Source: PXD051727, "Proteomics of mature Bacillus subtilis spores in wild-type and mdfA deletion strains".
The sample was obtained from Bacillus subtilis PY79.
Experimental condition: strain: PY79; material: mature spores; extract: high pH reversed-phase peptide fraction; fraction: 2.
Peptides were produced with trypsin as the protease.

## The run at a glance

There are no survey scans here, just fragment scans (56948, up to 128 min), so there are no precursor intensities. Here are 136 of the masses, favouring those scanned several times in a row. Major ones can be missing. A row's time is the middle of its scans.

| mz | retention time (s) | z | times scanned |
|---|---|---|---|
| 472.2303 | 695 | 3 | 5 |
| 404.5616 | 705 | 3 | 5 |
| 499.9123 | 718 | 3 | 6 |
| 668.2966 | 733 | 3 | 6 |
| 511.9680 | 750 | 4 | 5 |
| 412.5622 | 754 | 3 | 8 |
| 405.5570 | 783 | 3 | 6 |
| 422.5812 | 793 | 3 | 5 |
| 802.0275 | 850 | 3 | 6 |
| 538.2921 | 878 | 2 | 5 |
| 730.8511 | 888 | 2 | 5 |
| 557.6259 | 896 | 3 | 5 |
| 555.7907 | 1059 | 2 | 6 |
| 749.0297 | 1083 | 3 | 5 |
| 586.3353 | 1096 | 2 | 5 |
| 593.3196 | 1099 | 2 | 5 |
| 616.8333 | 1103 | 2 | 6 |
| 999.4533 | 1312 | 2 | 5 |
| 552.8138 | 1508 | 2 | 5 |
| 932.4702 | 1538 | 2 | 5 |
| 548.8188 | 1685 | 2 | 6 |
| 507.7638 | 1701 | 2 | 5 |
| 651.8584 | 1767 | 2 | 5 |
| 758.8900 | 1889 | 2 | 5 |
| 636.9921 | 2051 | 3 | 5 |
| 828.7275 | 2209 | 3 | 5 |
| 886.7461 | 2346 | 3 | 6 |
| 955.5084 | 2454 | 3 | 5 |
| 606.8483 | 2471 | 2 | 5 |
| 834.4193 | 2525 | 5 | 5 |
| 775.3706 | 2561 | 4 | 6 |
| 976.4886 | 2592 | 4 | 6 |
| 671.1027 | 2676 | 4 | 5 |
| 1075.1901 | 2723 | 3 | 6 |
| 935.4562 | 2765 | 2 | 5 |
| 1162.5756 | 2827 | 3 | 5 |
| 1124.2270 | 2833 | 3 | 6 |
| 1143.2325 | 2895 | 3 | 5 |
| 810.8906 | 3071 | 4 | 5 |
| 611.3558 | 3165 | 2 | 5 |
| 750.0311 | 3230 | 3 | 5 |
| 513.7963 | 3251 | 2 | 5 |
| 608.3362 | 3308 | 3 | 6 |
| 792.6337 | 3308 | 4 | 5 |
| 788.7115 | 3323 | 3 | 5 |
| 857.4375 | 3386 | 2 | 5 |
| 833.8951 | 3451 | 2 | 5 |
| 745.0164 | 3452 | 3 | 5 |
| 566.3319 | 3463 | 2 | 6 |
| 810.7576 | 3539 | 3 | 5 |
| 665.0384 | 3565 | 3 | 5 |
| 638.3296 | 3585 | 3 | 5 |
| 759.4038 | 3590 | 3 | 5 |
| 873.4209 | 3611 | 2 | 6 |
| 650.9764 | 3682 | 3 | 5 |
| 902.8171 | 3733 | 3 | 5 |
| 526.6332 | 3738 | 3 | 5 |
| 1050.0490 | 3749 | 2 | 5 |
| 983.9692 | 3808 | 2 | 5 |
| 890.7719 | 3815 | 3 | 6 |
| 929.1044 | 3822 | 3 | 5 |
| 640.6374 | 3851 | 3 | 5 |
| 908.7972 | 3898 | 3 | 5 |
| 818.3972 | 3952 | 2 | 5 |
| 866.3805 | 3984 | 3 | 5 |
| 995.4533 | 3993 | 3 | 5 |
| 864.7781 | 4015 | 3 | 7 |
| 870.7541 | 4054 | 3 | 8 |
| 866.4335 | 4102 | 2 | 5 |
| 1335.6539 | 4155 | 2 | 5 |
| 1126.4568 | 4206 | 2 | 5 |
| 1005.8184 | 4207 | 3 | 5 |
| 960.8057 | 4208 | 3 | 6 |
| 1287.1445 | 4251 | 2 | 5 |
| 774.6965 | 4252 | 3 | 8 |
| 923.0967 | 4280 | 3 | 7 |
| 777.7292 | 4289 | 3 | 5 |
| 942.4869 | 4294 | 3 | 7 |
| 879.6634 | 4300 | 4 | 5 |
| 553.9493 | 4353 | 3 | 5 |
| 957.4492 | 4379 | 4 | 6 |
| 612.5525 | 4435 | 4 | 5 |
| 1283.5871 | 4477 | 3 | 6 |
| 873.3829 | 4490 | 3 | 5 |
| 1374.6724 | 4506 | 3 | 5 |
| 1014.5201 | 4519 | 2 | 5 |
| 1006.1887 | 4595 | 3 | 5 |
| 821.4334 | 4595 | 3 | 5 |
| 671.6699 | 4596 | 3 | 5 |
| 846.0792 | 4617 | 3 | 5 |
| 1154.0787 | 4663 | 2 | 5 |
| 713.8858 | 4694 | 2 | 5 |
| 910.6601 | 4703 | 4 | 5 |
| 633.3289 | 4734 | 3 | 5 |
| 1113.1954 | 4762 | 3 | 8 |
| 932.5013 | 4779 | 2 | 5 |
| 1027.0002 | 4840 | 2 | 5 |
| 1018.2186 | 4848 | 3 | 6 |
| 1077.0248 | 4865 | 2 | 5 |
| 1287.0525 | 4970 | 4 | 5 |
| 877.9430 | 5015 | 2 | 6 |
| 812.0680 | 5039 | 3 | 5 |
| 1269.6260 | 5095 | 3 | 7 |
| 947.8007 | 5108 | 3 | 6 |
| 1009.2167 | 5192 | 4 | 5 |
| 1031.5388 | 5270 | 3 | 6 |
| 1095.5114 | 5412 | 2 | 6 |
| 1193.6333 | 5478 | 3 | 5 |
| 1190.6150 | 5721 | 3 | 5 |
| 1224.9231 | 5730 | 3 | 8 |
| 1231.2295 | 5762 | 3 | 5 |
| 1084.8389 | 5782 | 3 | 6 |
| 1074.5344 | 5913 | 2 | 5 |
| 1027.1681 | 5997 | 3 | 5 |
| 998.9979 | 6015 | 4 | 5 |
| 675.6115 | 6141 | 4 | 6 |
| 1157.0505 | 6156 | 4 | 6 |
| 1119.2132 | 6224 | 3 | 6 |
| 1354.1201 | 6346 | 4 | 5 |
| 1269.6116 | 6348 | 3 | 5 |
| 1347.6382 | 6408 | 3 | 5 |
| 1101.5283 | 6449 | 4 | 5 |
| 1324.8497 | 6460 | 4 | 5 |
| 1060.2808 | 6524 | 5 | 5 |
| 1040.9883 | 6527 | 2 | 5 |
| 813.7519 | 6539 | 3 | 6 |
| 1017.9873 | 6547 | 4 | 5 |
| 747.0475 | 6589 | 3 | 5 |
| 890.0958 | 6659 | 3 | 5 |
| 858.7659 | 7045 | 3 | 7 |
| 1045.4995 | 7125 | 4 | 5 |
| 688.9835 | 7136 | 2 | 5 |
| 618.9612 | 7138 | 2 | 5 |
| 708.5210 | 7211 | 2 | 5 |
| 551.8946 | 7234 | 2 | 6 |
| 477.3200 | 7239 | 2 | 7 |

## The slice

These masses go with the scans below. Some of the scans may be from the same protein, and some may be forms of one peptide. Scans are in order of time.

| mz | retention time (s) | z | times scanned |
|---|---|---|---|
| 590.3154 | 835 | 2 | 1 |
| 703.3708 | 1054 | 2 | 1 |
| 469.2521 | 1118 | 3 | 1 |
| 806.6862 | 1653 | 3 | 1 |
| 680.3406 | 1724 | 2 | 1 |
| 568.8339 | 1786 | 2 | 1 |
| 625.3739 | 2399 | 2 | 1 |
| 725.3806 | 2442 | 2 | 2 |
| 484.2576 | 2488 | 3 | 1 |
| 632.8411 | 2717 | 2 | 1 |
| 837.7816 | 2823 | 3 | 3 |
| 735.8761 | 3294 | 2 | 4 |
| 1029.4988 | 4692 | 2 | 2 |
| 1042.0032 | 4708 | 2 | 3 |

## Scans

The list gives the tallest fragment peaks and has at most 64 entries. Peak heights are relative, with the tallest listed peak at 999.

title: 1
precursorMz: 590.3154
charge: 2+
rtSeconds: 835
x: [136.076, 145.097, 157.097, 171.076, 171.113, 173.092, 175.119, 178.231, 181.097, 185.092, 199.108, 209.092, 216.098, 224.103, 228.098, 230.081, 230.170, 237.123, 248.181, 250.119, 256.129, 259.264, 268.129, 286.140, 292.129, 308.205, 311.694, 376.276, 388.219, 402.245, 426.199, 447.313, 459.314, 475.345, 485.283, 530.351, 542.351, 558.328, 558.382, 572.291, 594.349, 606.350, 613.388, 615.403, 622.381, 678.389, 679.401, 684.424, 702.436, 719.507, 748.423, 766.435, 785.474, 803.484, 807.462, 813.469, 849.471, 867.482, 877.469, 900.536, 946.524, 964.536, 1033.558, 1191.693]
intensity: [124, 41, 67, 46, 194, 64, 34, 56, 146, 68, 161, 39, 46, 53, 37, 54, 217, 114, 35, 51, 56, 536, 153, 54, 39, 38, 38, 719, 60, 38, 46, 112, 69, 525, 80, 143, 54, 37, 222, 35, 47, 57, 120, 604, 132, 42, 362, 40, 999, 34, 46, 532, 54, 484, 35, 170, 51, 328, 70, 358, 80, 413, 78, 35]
Ions assigned:
376.276  y1 +K[TMT6plex]
475.345  y2 +V
622.381  y3 +M[Oxidation]
679.401  y4 +G
766.435  y5 +S
867.482  y6 +T
964.536  y7 +P
216.098  b3 +AGS
558.382  y3-CH4SO
615.403  y4-CH4SO
702.436  y5-CH4SO
748.423  y5-H2O
803.484  y6-CH4SO
849.471  y6-H2O
900.536  y7-CH4SO
946.524  y7-H2O
1033.558  y8-H2O
268.129  internal-SPT-H2O
286.140  internal-SPT
230.170  tag ion
Candidate: AGSPTSGM[Oxidation]VK[TMT6plex], almost certain, 99%
Source protein: Uncharacterized FAD-linked oxidoreductase YgaK (ygaK, Q796Y5)

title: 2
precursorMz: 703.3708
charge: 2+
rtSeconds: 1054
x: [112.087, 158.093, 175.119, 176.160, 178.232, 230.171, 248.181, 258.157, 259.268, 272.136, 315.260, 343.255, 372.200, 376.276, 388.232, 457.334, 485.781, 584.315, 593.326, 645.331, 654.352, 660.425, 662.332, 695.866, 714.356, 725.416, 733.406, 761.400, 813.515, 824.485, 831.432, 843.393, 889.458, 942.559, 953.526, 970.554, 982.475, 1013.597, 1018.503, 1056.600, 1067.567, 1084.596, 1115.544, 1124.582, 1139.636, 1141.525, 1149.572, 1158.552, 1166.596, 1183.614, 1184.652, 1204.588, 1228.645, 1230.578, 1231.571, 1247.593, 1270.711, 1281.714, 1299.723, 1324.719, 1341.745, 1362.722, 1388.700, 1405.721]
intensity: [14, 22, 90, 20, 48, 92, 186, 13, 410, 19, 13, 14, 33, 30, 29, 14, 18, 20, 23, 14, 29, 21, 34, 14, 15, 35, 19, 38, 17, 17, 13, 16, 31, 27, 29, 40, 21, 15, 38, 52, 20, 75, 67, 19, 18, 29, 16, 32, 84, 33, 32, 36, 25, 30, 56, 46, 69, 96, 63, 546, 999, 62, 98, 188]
Ions assigned:
175.119  y1 +R
343.255  b1 +[TMT6plex]-I
970.554  b6
485.781  b6++
1084.596  b7 +N
158.093  y1-NH3
258.157  y2-CH4SO
372.200  y3-CH4SO
714.356  y6-CH4SO
843.393  y7-CH4SO
725.416  b4-NH3
824.485  b5-NH3
953.526  b6-NH3
1067.567  b7-NH3
315.260  a1
942.559  a6
1056.600  a7
112.087  imm. R-NH3
230.171  tag ion
Candidate: [TMT6plex]-IRENVENM[Oxidation]R, highly likely, 90%
Source protein: Chorismate synthase (aroC, P31104)

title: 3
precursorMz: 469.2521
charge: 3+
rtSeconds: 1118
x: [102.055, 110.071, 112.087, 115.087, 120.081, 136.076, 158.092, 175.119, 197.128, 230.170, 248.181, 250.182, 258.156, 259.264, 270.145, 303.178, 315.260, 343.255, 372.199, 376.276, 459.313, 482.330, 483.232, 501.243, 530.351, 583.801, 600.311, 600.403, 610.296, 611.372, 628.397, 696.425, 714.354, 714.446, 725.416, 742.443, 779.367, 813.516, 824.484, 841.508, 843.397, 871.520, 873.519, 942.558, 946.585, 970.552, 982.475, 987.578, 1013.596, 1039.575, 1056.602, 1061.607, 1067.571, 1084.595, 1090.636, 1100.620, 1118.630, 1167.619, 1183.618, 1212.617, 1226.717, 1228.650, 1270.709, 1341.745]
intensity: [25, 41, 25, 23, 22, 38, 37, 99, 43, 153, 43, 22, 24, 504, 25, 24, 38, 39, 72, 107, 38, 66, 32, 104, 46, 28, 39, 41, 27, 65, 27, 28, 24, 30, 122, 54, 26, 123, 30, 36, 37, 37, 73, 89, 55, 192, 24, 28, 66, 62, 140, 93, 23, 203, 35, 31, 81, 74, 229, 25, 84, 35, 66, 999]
Same neutral mass as scan 2, at another charge. The peaks in common include scan 2's b1, b6, b7 and y1.
Ions assigned:
175.119  y1 +R
343.255  b1 +[TMT6plex]-I
250.182  b2++ +R
628.397  b3 +E
742.443  b4 +N
841.508  b5 +V
970.552  b6 +E
1084.595  b7 +N
158.092  y1-NH3
258.156  y2-CH4SO
372.199  y3-CH4SO
501.243  y4-CH4SO
600.311  y5-CH4SO
714.354  y6-CH4SO
843.397  y7-CH4SO
482.330  b2-NH3
611.372  b3-NH3
725.416  b4-NH3
824.484  b5-NH3
1067.571  b7-NH3
315.260  a1
600.403  a3
714.446  a4
813.516  a5
942.558  a6
1056.602  a7
102.055  imm. E
112.087  imm. R-NH3
230.170  tag ion
Candidate: [TMT6plex]-IRENVENM[Oxidation]R, almost certain, 99%
Source protein: Chorismate synthase (aroC, P31104)

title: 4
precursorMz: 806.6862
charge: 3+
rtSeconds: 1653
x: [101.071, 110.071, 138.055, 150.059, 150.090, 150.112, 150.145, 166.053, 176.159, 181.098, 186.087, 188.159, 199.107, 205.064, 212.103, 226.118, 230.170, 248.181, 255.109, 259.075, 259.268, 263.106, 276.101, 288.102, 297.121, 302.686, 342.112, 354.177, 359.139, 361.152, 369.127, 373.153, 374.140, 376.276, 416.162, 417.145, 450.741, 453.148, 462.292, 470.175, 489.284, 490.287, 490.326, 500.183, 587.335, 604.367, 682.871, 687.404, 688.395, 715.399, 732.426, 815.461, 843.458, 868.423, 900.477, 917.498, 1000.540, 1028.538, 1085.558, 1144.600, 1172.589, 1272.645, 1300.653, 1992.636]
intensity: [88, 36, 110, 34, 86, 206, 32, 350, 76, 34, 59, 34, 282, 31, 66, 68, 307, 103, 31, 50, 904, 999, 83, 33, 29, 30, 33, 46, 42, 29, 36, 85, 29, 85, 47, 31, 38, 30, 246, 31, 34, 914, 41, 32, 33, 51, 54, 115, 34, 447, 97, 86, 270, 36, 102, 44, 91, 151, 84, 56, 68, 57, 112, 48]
Ions assigned: nothing assigned
Candidate: unknown

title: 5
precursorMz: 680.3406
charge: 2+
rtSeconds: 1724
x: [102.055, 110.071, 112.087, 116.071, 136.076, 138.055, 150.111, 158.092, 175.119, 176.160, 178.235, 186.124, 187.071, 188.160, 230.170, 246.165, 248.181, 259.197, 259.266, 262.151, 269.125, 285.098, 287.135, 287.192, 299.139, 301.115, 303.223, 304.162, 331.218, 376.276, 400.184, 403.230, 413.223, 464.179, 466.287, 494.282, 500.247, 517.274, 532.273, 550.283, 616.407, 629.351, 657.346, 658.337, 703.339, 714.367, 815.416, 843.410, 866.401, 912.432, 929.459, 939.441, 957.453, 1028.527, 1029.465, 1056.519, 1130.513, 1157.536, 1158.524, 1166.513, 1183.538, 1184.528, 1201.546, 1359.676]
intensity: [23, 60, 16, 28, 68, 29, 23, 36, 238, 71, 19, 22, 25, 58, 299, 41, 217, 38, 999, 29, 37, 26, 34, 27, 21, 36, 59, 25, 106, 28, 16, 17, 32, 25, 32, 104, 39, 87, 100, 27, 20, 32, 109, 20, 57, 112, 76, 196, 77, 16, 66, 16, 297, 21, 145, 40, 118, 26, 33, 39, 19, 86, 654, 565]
Ions assigned:
175.119  y1 +R
304.162  y2 +E
403.230  y3 +V
517.274  y4 +N
703.339  y6 +GE
866.401  y7 +Y
1029.465  y8 +Y
331.218  b1 +[TMT6plex]-T
494.282  b2 +Y
657.346  b3 +Y
714.367  b4 +G
843.410  b5 +E
957.453  b6 +N
1056.519  b7 +V
158.092  y1-NH3
287.135  y2-NH3
500.247  y4-NH3
939.441  b6-H2O
303.223  a1
466.287  a2
629.351  a3
815.416  a5
929.459  a6
1028.527  a7
1359.676  p
301.115  internal-GEN
400.184  internal-GENV
464.179  internal-YGEN
102.055  imm. E
112.087  imm. R-NH3
136.076  imm. Y
230.170  tag ion
Candidate: [TMT6plex]-TYYGENVER, almost certain, 99%
Source protein: Uncharacterized FAD-linked oxidoreductase YgaK (ygaK, Q796Y5)

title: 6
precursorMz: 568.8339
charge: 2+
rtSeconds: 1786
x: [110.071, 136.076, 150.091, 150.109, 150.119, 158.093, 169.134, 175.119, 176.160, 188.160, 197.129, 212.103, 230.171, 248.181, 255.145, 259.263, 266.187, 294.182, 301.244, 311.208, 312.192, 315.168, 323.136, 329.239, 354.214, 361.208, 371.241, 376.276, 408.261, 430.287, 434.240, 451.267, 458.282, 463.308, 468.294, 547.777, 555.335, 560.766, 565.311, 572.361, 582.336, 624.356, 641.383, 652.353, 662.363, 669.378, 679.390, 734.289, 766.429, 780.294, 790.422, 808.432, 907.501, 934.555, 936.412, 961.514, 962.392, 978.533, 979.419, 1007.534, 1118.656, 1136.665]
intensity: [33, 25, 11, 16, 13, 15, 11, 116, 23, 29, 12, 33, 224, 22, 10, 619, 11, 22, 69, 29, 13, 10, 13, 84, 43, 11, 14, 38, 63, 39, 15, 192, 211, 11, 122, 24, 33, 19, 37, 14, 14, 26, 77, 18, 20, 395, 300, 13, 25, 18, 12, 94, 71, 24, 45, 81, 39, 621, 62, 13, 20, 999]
Ions assigned:
175.119  y1 +R
371.241  y3 +PV
468.294  y4 +P
582.336  y5 +N
679.390  y6 +P
808.432  y7 +E
329.239  b1 +[TMT6plex]-V
458.282  b2 +E
555.335  b3 +P
669.378  b4 +N
766.429  b5 +P
158.093  y1-NH3
354.214  y3-NH3
451.267  y4-NH3
565.311  y5-NH3
662.363  y6-NH3
790.422  y7-H2O
652.353  b4-NH3
301.244  a1
430.287  a2
641.383  a4
1136.665  p
294.182  internal-PPV
230.171  tag ion
Candidate: [TMT6plex]-VEPNPPVR, almost certain, 99%
Source protein: Choline dehydrogenase (gbsB, P71017)

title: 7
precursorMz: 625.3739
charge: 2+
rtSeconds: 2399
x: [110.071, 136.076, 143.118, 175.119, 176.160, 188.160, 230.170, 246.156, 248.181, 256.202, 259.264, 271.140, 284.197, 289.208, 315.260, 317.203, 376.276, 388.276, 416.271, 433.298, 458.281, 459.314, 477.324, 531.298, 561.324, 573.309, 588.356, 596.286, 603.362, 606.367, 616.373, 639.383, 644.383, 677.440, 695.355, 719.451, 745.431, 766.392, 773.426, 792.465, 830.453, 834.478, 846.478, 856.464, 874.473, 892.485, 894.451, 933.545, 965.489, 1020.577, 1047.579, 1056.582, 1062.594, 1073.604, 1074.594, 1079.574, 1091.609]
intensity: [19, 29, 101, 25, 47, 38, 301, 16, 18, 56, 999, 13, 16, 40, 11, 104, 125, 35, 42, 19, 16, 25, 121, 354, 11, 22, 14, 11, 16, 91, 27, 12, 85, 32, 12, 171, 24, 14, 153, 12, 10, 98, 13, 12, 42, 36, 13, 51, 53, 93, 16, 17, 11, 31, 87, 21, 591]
Ions assigned:
376.276  y1 +K[TMT6plex]
477.324  y2 +T
606.367  y3 +E
719.451  y4 +I
834.478  y5 +D
933.545  y6 +V
317.203  b1 +[TMT6plex]-S
416.271  b2 +V
531.298  b3 +D
644.383  b4 +I
773.426  b5 +E
874.473  b6 +T
459.314  y2-H2O
588.356  y3-H2O
856.464  b6-H2O
289.208  a1
388.276  a2
745.431  a5
846.478  a6
616.373  p-H2O++
230.170  tag ion
Candidate: [TMT6plex]-SVDIETK[TMT6plex], almost certain, 99%
Source protein: Chorismate synthase (aroC, P31104)

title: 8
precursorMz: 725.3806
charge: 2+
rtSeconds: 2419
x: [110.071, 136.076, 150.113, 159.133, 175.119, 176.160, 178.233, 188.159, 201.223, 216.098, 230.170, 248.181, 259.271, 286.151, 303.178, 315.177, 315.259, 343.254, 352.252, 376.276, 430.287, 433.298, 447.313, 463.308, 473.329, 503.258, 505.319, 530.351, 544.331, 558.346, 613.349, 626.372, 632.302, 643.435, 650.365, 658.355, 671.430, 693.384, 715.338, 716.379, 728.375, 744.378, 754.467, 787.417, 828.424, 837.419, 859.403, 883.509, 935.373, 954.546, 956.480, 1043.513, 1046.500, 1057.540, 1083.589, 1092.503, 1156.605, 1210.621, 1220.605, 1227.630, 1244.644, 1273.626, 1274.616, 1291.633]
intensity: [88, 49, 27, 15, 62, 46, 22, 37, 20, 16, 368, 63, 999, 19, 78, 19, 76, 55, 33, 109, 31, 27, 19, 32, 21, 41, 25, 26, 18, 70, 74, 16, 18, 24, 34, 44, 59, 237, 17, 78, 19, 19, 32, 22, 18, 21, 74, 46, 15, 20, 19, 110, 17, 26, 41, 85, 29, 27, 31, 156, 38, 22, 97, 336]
Ions assigned:
175.119  y1 +R
303.178  y2 +Q
503.258  y4 +AE
632.302  y5 +E
343.254  b1 +[TMT6plex]-I
430.287  b2 +S
558.346  b3 +Q
671.430  b4 +L
286.151  y2-NH3
715.338  y6-CH4SO
828.424  y7-CH4SO
956.480  y8-CH4SO
1043.513  y9-CH4SO
754.467  b5-CH4SO
883.509  b6-CH4SO
954.546  b7-CH4SO
1083.589  b8-CH4SO
315.259  a1
530.351  a3
643.435  a4
693.384  p-CH4SO++
716.379  p-H2O++
230.170  tag ion
Candidate: [TMT6plex]-ISQLM[Oxidation]EAEQR, highly likely, 90%
Source protein: UPF0342 protein YheA (yheA, O07542)

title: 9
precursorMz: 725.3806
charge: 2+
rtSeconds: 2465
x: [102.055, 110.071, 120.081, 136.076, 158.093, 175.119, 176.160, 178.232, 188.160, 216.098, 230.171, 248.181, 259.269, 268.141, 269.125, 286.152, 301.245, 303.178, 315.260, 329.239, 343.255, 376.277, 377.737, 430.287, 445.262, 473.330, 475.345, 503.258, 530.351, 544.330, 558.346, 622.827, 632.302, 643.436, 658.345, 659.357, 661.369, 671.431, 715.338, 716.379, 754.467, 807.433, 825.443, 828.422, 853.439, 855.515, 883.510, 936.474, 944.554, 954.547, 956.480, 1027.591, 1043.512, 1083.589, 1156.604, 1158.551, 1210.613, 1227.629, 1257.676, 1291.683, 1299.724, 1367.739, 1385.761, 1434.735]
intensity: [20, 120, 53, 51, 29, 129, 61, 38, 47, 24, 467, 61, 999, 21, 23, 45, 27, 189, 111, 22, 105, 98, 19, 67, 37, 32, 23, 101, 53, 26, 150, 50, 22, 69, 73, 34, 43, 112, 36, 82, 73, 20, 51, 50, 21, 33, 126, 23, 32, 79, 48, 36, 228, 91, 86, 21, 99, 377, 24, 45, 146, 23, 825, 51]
Same precursor as scan 8. Recurring here: scan 8's b1, b2, b3, b4, y1, y2, y4 and y5.
Ions assigned:
175.119  y1 +R
303.178  y2 +Q
503.258  y4 +AE
632.302  y5 +E
343.255  b1 +[TMT6plex]-I
430.287  b2 +S
558.346  b3 +Q
671.431  b4 +L
158.093  y1-NH3
286.152  y2-NH3
715.338  y6-CH4SO
828.422  y7-CH4SO
956.480  y8-CH4SO
1043.512  y9-CH4SO
754.467  b5-CH4SO
883.510  b6-CH4SO
954.547  b7-CH4SO
1083.589  b8-CH4SO
315.260  a1
530.351  a3
643.436  a4
716.379  p-H2O++
102.055  imm. E
230.171  tag ion
Candidate: [TMT6plex]-ISQLM[Oxidation]EAEQR, almost certain, 99%
Source protein: UPF0342 protein YheA (yheA, O07542)

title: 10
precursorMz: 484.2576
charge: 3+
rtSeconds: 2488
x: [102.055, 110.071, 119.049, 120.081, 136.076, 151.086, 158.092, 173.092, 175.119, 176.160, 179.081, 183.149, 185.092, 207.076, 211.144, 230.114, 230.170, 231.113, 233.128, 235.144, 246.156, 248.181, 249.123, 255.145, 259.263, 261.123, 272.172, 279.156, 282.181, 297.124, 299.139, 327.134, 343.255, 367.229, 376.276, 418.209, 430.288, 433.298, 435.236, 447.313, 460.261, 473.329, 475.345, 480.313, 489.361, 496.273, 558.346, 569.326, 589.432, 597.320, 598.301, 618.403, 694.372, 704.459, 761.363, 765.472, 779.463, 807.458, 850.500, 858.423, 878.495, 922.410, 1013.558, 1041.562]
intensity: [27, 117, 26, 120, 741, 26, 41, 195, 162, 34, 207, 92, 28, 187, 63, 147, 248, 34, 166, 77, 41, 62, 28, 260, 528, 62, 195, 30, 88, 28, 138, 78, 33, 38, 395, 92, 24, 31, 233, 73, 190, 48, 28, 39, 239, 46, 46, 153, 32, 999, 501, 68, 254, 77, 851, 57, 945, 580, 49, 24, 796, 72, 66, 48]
Ions assigned: nothing assigned
Candidate: no peptide assigned

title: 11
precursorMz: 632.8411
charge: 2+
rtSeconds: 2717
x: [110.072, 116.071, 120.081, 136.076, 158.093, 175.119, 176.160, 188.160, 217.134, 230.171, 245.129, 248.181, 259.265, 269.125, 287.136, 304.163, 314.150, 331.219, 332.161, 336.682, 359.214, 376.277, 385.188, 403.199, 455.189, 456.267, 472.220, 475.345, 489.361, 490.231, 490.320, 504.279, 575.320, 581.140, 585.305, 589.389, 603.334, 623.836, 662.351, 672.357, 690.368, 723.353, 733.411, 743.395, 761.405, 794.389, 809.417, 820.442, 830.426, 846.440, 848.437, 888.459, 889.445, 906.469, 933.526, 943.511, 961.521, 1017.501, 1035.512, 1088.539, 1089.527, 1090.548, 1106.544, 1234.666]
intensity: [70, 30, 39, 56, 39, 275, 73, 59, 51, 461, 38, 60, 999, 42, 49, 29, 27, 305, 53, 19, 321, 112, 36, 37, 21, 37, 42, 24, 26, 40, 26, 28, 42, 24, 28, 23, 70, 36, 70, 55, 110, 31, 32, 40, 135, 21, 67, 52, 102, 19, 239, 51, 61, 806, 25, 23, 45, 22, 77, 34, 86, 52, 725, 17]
Ions assigned:
175.119  y1 +R
304.163  y2 +E
504.279  y4 +SI
575.320  y5 +A
662.351  y6 +S
809.417  y7 +F
906.469  y8 +P
359.214  b1 +[TMT6plex]-E
456.267  b2 +P
603.334  b3 +F
690.368  b4 +S
761.405  b5 +A
848.437  b6 +S
961.521  b7 +I
158.093  y1-NH3
287.136  y2-NH3
888.459  y8-H2O
889.445  y8-NH3
672.357  b4-H2O
743.395  b5-H2O
830.426  b6-H2O
943.511  b7-H2O
331.219  a1
733.411  a5
820.442  a6
933.526  a7
623.836  p-H2O++
217.134  internal-PF-CO
245.129  internal-PF
314.150  internal-PFS-H2O
332.161  internal-PFS
403.199  internal-PFSA
490.231  internal-PFSAS
120.081  imm. F
230.171  tag ion
Candidate: [TMT6plex]-EPFSASIER, almost certain, 99%
Source protein: Chorismate synthase (aroC, P31104)

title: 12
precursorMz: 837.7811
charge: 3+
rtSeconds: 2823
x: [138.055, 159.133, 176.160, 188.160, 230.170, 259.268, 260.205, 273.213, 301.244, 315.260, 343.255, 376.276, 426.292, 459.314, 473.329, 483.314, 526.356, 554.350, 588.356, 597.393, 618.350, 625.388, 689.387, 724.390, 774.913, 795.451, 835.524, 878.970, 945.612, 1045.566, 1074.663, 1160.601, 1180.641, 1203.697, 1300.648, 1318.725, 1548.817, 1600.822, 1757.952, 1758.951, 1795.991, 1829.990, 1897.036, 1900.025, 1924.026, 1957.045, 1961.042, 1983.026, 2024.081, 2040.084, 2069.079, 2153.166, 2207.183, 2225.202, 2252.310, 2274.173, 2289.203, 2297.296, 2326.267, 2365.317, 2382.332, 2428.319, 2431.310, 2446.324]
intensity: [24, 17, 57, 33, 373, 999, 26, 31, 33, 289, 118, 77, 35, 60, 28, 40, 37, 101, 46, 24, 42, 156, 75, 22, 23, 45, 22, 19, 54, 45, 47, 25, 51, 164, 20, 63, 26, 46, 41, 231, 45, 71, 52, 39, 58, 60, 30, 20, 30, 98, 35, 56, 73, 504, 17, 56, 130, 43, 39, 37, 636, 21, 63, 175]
Ions assigned:
376.276  y1 +K[TMT6plex]
343.255  b1 +[TMT6plex]-I
618.350  b4 +M[Oxidation]GA
689.387  b5 +A
459.314  y2-CH4SO
588.356  y3-CH4SO
945.612  y4-CH4SO
1074.663  y5-CH4SO
1203.697  y6-CH4SO
1318.725  y7-CH4SO
1548.817  y9-CH4SO
1758.951  y11-CH4SO
1829.990  y12-CH4SO
426.292  b2-CH4SO
483.314  b3-CH4SO
554.350  b4-CH4SO
625.388  b5-CH4SO
835.524  b7-CH4SO
1180.641  b10-CH4SO
1795.991  b13-CH4SO
315.260  a1
230.170  tag ion
Candidate: [TMT6plex]-IM[Oxidation]GAAPITEDEEK[TMT6plex]EM[Oxidation]K[TMT6plex], highly likely, 90%
Source protein: Chorismate synthase (aroC, P31104)

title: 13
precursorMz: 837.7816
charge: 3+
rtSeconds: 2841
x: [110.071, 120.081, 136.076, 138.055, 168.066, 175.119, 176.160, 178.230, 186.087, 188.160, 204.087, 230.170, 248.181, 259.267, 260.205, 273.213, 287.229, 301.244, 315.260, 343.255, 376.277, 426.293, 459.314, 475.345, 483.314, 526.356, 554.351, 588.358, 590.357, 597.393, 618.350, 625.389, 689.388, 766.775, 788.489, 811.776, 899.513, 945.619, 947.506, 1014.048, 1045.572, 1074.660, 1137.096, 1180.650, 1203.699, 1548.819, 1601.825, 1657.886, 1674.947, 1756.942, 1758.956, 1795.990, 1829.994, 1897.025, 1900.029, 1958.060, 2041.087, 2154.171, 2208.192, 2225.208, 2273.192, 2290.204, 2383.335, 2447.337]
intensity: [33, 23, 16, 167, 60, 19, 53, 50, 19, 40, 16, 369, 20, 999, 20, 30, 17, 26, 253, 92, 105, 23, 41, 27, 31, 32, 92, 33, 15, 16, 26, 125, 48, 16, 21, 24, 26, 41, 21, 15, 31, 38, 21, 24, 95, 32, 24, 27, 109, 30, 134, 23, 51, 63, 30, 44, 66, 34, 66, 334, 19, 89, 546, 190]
Same precursor as scan 12 and at about the same time. Recurring here: scan 12's b1, b4, b5 and y1.
Ions assigned:
376.277  y1 +K[TMT6plex]
947.506  y12++
343.255  b1 +[TMT6plex]-I
618.350  b4 +M[Oxidation]GA
689.388  b5 +A
459.314  y2-CH4SO
588.358  y3-CH4SO
945.619  y4-CH4SO
1074.660  y5-CH4SO
1203.699  y6-CH4SO
1548.819  y9-CH4SO
1758.956  y11-CH4SO
1829.994  y12-CH4SO
1958.060  y14-CH4SO
426.293  b2-CH4SO
483.314  b3-CH4SO
554.351  b4-CH4SO
625.389  b5-CH4SO
1180.650  b10-CH4SO
1795.990  b13-CH4SO
315.260  a1
590.357  a4
230.170  tag ion
Candidate: [TMT6plex]-IM[Oxidation]GAAPITEDEEK[TMT6plex]EM[Oxidation]K[TMT6plex], highly likely, 90%
Source protein: Chorismate synthase (aroC, P31104)

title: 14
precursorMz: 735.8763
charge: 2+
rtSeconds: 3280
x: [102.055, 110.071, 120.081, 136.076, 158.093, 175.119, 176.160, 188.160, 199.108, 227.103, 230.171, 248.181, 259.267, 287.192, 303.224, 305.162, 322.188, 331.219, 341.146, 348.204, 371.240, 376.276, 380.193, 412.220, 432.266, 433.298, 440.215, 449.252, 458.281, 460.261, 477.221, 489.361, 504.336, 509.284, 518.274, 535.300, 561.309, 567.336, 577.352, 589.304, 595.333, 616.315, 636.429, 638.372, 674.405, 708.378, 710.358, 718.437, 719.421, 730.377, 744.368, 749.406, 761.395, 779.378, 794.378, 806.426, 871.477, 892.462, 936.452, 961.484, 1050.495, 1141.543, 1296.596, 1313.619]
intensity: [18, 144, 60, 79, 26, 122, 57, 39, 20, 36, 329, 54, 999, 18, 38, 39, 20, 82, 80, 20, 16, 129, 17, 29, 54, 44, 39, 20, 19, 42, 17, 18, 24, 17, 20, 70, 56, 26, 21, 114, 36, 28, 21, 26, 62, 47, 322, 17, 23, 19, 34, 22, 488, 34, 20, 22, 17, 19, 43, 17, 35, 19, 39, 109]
Ions assigned:
175.119  y1 +R
322.188  y2 +F
535.300  y4 +NV
761.395  y6 +PE
331.219  b1 +[TMT6plex]-T
432.266  b2 +T
595.333  b3 +Y
710.358  b4 +D
936.452  b6 +PE
1050.495  b7 +N
158.093  y1-NH3
305.162  y2-NH3
518.274  y4-NH3
744.368  y6-NH3
303.224  a1
567.336  a3
341.146  internal-PEN
440.215  internal-PENV
102.055  imm. E
120.081  imm. F
136.076  imm. Y
230.171  tag ion
Candidate: [TMT6plex]-TTYDPENVFR, almost certain, 99%
Source protein: Uncharacterized FAD-linked oxidoreductase YgaK (ygaK, Q796Y5)

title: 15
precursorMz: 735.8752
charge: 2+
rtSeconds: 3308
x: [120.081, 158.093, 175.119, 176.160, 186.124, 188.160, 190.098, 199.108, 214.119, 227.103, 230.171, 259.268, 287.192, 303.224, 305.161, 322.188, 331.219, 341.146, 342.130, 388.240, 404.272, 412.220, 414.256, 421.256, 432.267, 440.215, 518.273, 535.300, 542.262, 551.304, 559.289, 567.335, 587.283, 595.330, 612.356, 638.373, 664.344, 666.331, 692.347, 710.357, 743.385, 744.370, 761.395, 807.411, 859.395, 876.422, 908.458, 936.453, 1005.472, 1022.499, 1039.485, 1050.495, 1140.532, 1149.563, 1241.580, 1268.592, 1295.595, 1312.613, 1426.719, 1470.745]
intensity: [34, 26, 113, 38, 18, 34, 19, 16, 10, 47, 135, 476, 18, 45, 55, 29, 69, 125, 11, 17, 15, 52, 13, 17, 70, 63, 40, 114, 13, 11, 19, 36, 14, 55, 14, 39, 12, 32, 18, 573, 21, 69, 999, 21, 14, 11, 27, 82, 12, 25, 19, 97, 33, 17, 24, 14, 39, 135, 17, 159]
Same precursor as scan 14 and at about the same time. The peaks in common include that scan's b3, b4, b6, b7, y1, y2, y4 and y6.
Ions assigned:
175.119  y1 +R
322.188  y2 +F
421.256  y3 +V
535.300  y4 +N
664.344  y5 +E
761.395  y6 +P
876.422  y7 +D
1039.485  y8 +Y
1140.532  y9 +T
331.219  b1 +[TMT6plex]-T
432.267  b2 +T
595.330  b3 +Y
710.357  b4 +D
807.411  b5 +P
936.453  b6 +E
1050.495  b7 +N
1149.563  b8 +V
158.093  y1-NH3
305.161  y2-NH3
518.273  y4-NH3
743.385  y6-H2O
744.370  y6-NH3
859.395  y7-NH3
414.256  b2-H2O
692.347  b4-H2O
303.224  a1
404.272  a2
567.335  a3
908.458  a6
1022.499  a7
1470.745  p
186.124  internal-NV-CO
199.108  internal-PE-CO
214.119  internal-NV
227.103  internal-PE
341.146  internal-PEN
342.130  internal-DPE
440.215  internal-PENV
587.283  internal-PENVF
120.081  imm. F
230.171  tag ion
Candidate: [TMT6plex]-TTYDPENVFR, almost certain, 99%
Source protein: Uncharacterized FAD-linked oxidoreductase YgaK (ygaK, Q796Y5)

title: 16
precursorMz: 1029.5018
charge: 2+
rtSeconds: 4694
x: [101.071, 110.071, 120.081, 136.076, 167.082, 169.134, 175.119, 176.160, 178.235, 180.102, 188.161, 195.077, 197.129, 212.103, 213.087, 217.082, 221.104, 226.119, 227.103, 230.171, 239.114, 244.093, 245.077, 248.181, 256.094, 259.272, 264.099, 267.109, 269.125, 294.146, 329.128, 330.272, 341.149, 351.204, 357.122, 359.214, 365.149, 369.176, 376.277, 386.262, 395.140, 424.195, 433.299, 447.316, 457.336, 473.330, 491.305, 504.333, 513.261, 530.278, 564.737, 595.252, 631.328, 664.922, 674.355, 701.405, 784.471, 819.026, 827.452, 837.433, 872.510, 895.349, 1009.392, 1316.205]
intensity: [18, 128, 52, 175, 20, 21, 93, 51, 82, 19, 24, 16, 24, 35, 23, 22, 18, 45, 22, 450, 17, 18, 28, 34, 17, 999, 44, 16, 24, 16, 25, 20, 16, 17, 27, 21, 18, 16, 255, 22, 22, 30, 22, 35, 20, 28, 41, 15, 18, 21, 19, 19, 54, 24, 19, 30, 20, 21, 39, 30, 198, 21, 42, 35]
Ions assigned: nothing assigned
Candidate: no confident match

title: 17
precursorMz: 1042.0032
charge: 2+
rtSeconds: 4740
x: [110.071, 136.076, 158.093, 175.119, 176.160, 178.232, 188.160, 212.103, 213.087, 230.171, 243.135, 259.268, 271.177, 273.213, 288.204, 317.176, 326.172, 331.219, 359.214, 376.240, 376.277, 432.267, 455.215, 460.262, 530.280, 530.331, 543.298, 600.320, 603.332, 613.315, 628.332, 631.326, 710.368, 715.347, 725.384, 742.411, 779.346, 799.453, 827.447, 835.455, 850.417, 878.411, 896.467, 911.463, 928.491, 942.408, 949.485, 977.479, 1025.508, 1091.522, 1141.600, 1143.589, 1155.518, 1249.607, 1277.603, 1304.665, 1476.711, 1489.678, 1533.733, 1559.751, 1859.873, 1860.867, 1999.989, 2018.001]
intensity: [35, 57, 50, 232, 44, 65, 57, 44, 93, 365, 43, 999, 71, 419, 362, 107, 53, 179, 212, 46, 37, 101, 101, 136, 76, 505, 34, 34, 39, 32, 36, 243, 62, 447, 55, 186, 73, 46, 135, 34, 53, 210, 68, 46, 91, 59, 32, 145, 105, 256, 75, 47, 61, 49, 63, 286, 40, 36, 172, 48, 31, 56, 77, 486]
Ions assigned:
175.119  y1 +R
288.204  y2 +I
530.331  y4 +IE
742.411  y6 +PD
928.491  y7 +W
1141.600  y9 +VN
1304.665  y10 +Y
1476.711  y12 +GD
359.214  b1 +[TMT6plex]-E
460.262  b2 +T
779.346  b5 +M[Oxidation]GD
942.408  b6 +Y
1155.518  b8 +VN
158.093  y1-NH3
271.177  y2-NH3
628.332  y5-NH3
725.384  y6-NH3
911.463  y7-NH3
1025.508  y8-NH3
1559.751  y13-CH4SO
543.298  b3-CH4SO
600.320  b4-CH4SO
715.347  b5-CH4SO
878.411  b6-CH4SO
977.479  b7-CH4SO
1091.522  b8-CH4SO
1277.603  b9-CH4SO
1489.678  b11-CH4SO
331.219  a1
432.267  a2
326.172  internal-PDI
455.215  internal-PDIE
136.076  imm. Y
230.171  tag ion
Candidate: [TMT6plex]-ETM[Oxidation]GDYVNWPDIEIR, almost certain, 99%
Source protein: Uncharacterized FAD-linked oxidoreductase YgaK (ygaK, Q796Y5)

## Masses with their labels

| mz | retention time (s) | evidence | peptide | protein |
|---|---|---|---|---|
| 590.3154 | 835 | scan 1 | AGSPTSGM[Oxidation]VK[TMT6plex] | ygaK |
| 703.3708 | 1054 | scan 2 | [TMT6plex]-IRENVENM[Oxidation]R | aroC |
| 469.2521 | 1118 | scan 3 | [TMT6plex]-IRENVENM[Oxidation]R | aroC |
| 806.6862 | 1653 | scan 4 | unassigned | - |
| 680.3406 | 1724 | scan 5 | [TMT6plex]-TYYGENVER | ygaK |
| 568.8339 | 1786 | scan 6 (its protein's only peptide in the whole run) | [TMT6plex]-VEPNPPVR | gbsB (rests on one peptide) |
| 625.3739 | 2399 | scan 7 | [TMT6plex]-SVDIETK[TMT6plex] | aroC |
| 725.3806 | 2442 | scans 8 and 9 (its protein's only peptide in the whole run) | [TMT6plex]-ISQLM[Oxidation]EAEQR | yheA (rests on one peptide) |
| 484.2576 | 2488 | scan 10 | unassigned | - |
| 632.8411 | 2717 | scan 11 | [TMT6plex]-EPFSASIER | aroC |
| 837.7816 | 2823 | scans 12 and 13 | [TMT6plex]-IM[Oxidation]GAAPITEDEEK[TMT6plex]EM[Oxidation]K[TMT6plex] | aroC |
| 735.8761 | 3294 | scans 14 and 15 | [TMT6plex]-TTYDPENVFR | ygaK |
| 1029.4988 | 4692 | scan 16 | unassigned | - |
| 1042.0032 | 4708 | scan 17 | [TMT6plex]-ETM[Oxidation]GDYVNWPDIEIR | ygaK |

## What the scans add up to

- Scans 1, 5, 14, 15 and 17: 4 peptides of Uncharacterized FAD-linked oxidoreductase YgaK (ygaK, Q796Y5). These scans cover residues 274-283, 395-409, 414-422 and 428-437 of its 451 residues.
- Scans 2, 3, 7, 11, 12 and 13: 4 peptides of Chorismate synthase (aroC, P31104). These scans cover residues 87-102, 324-339 and 376-384 of its 390 residues.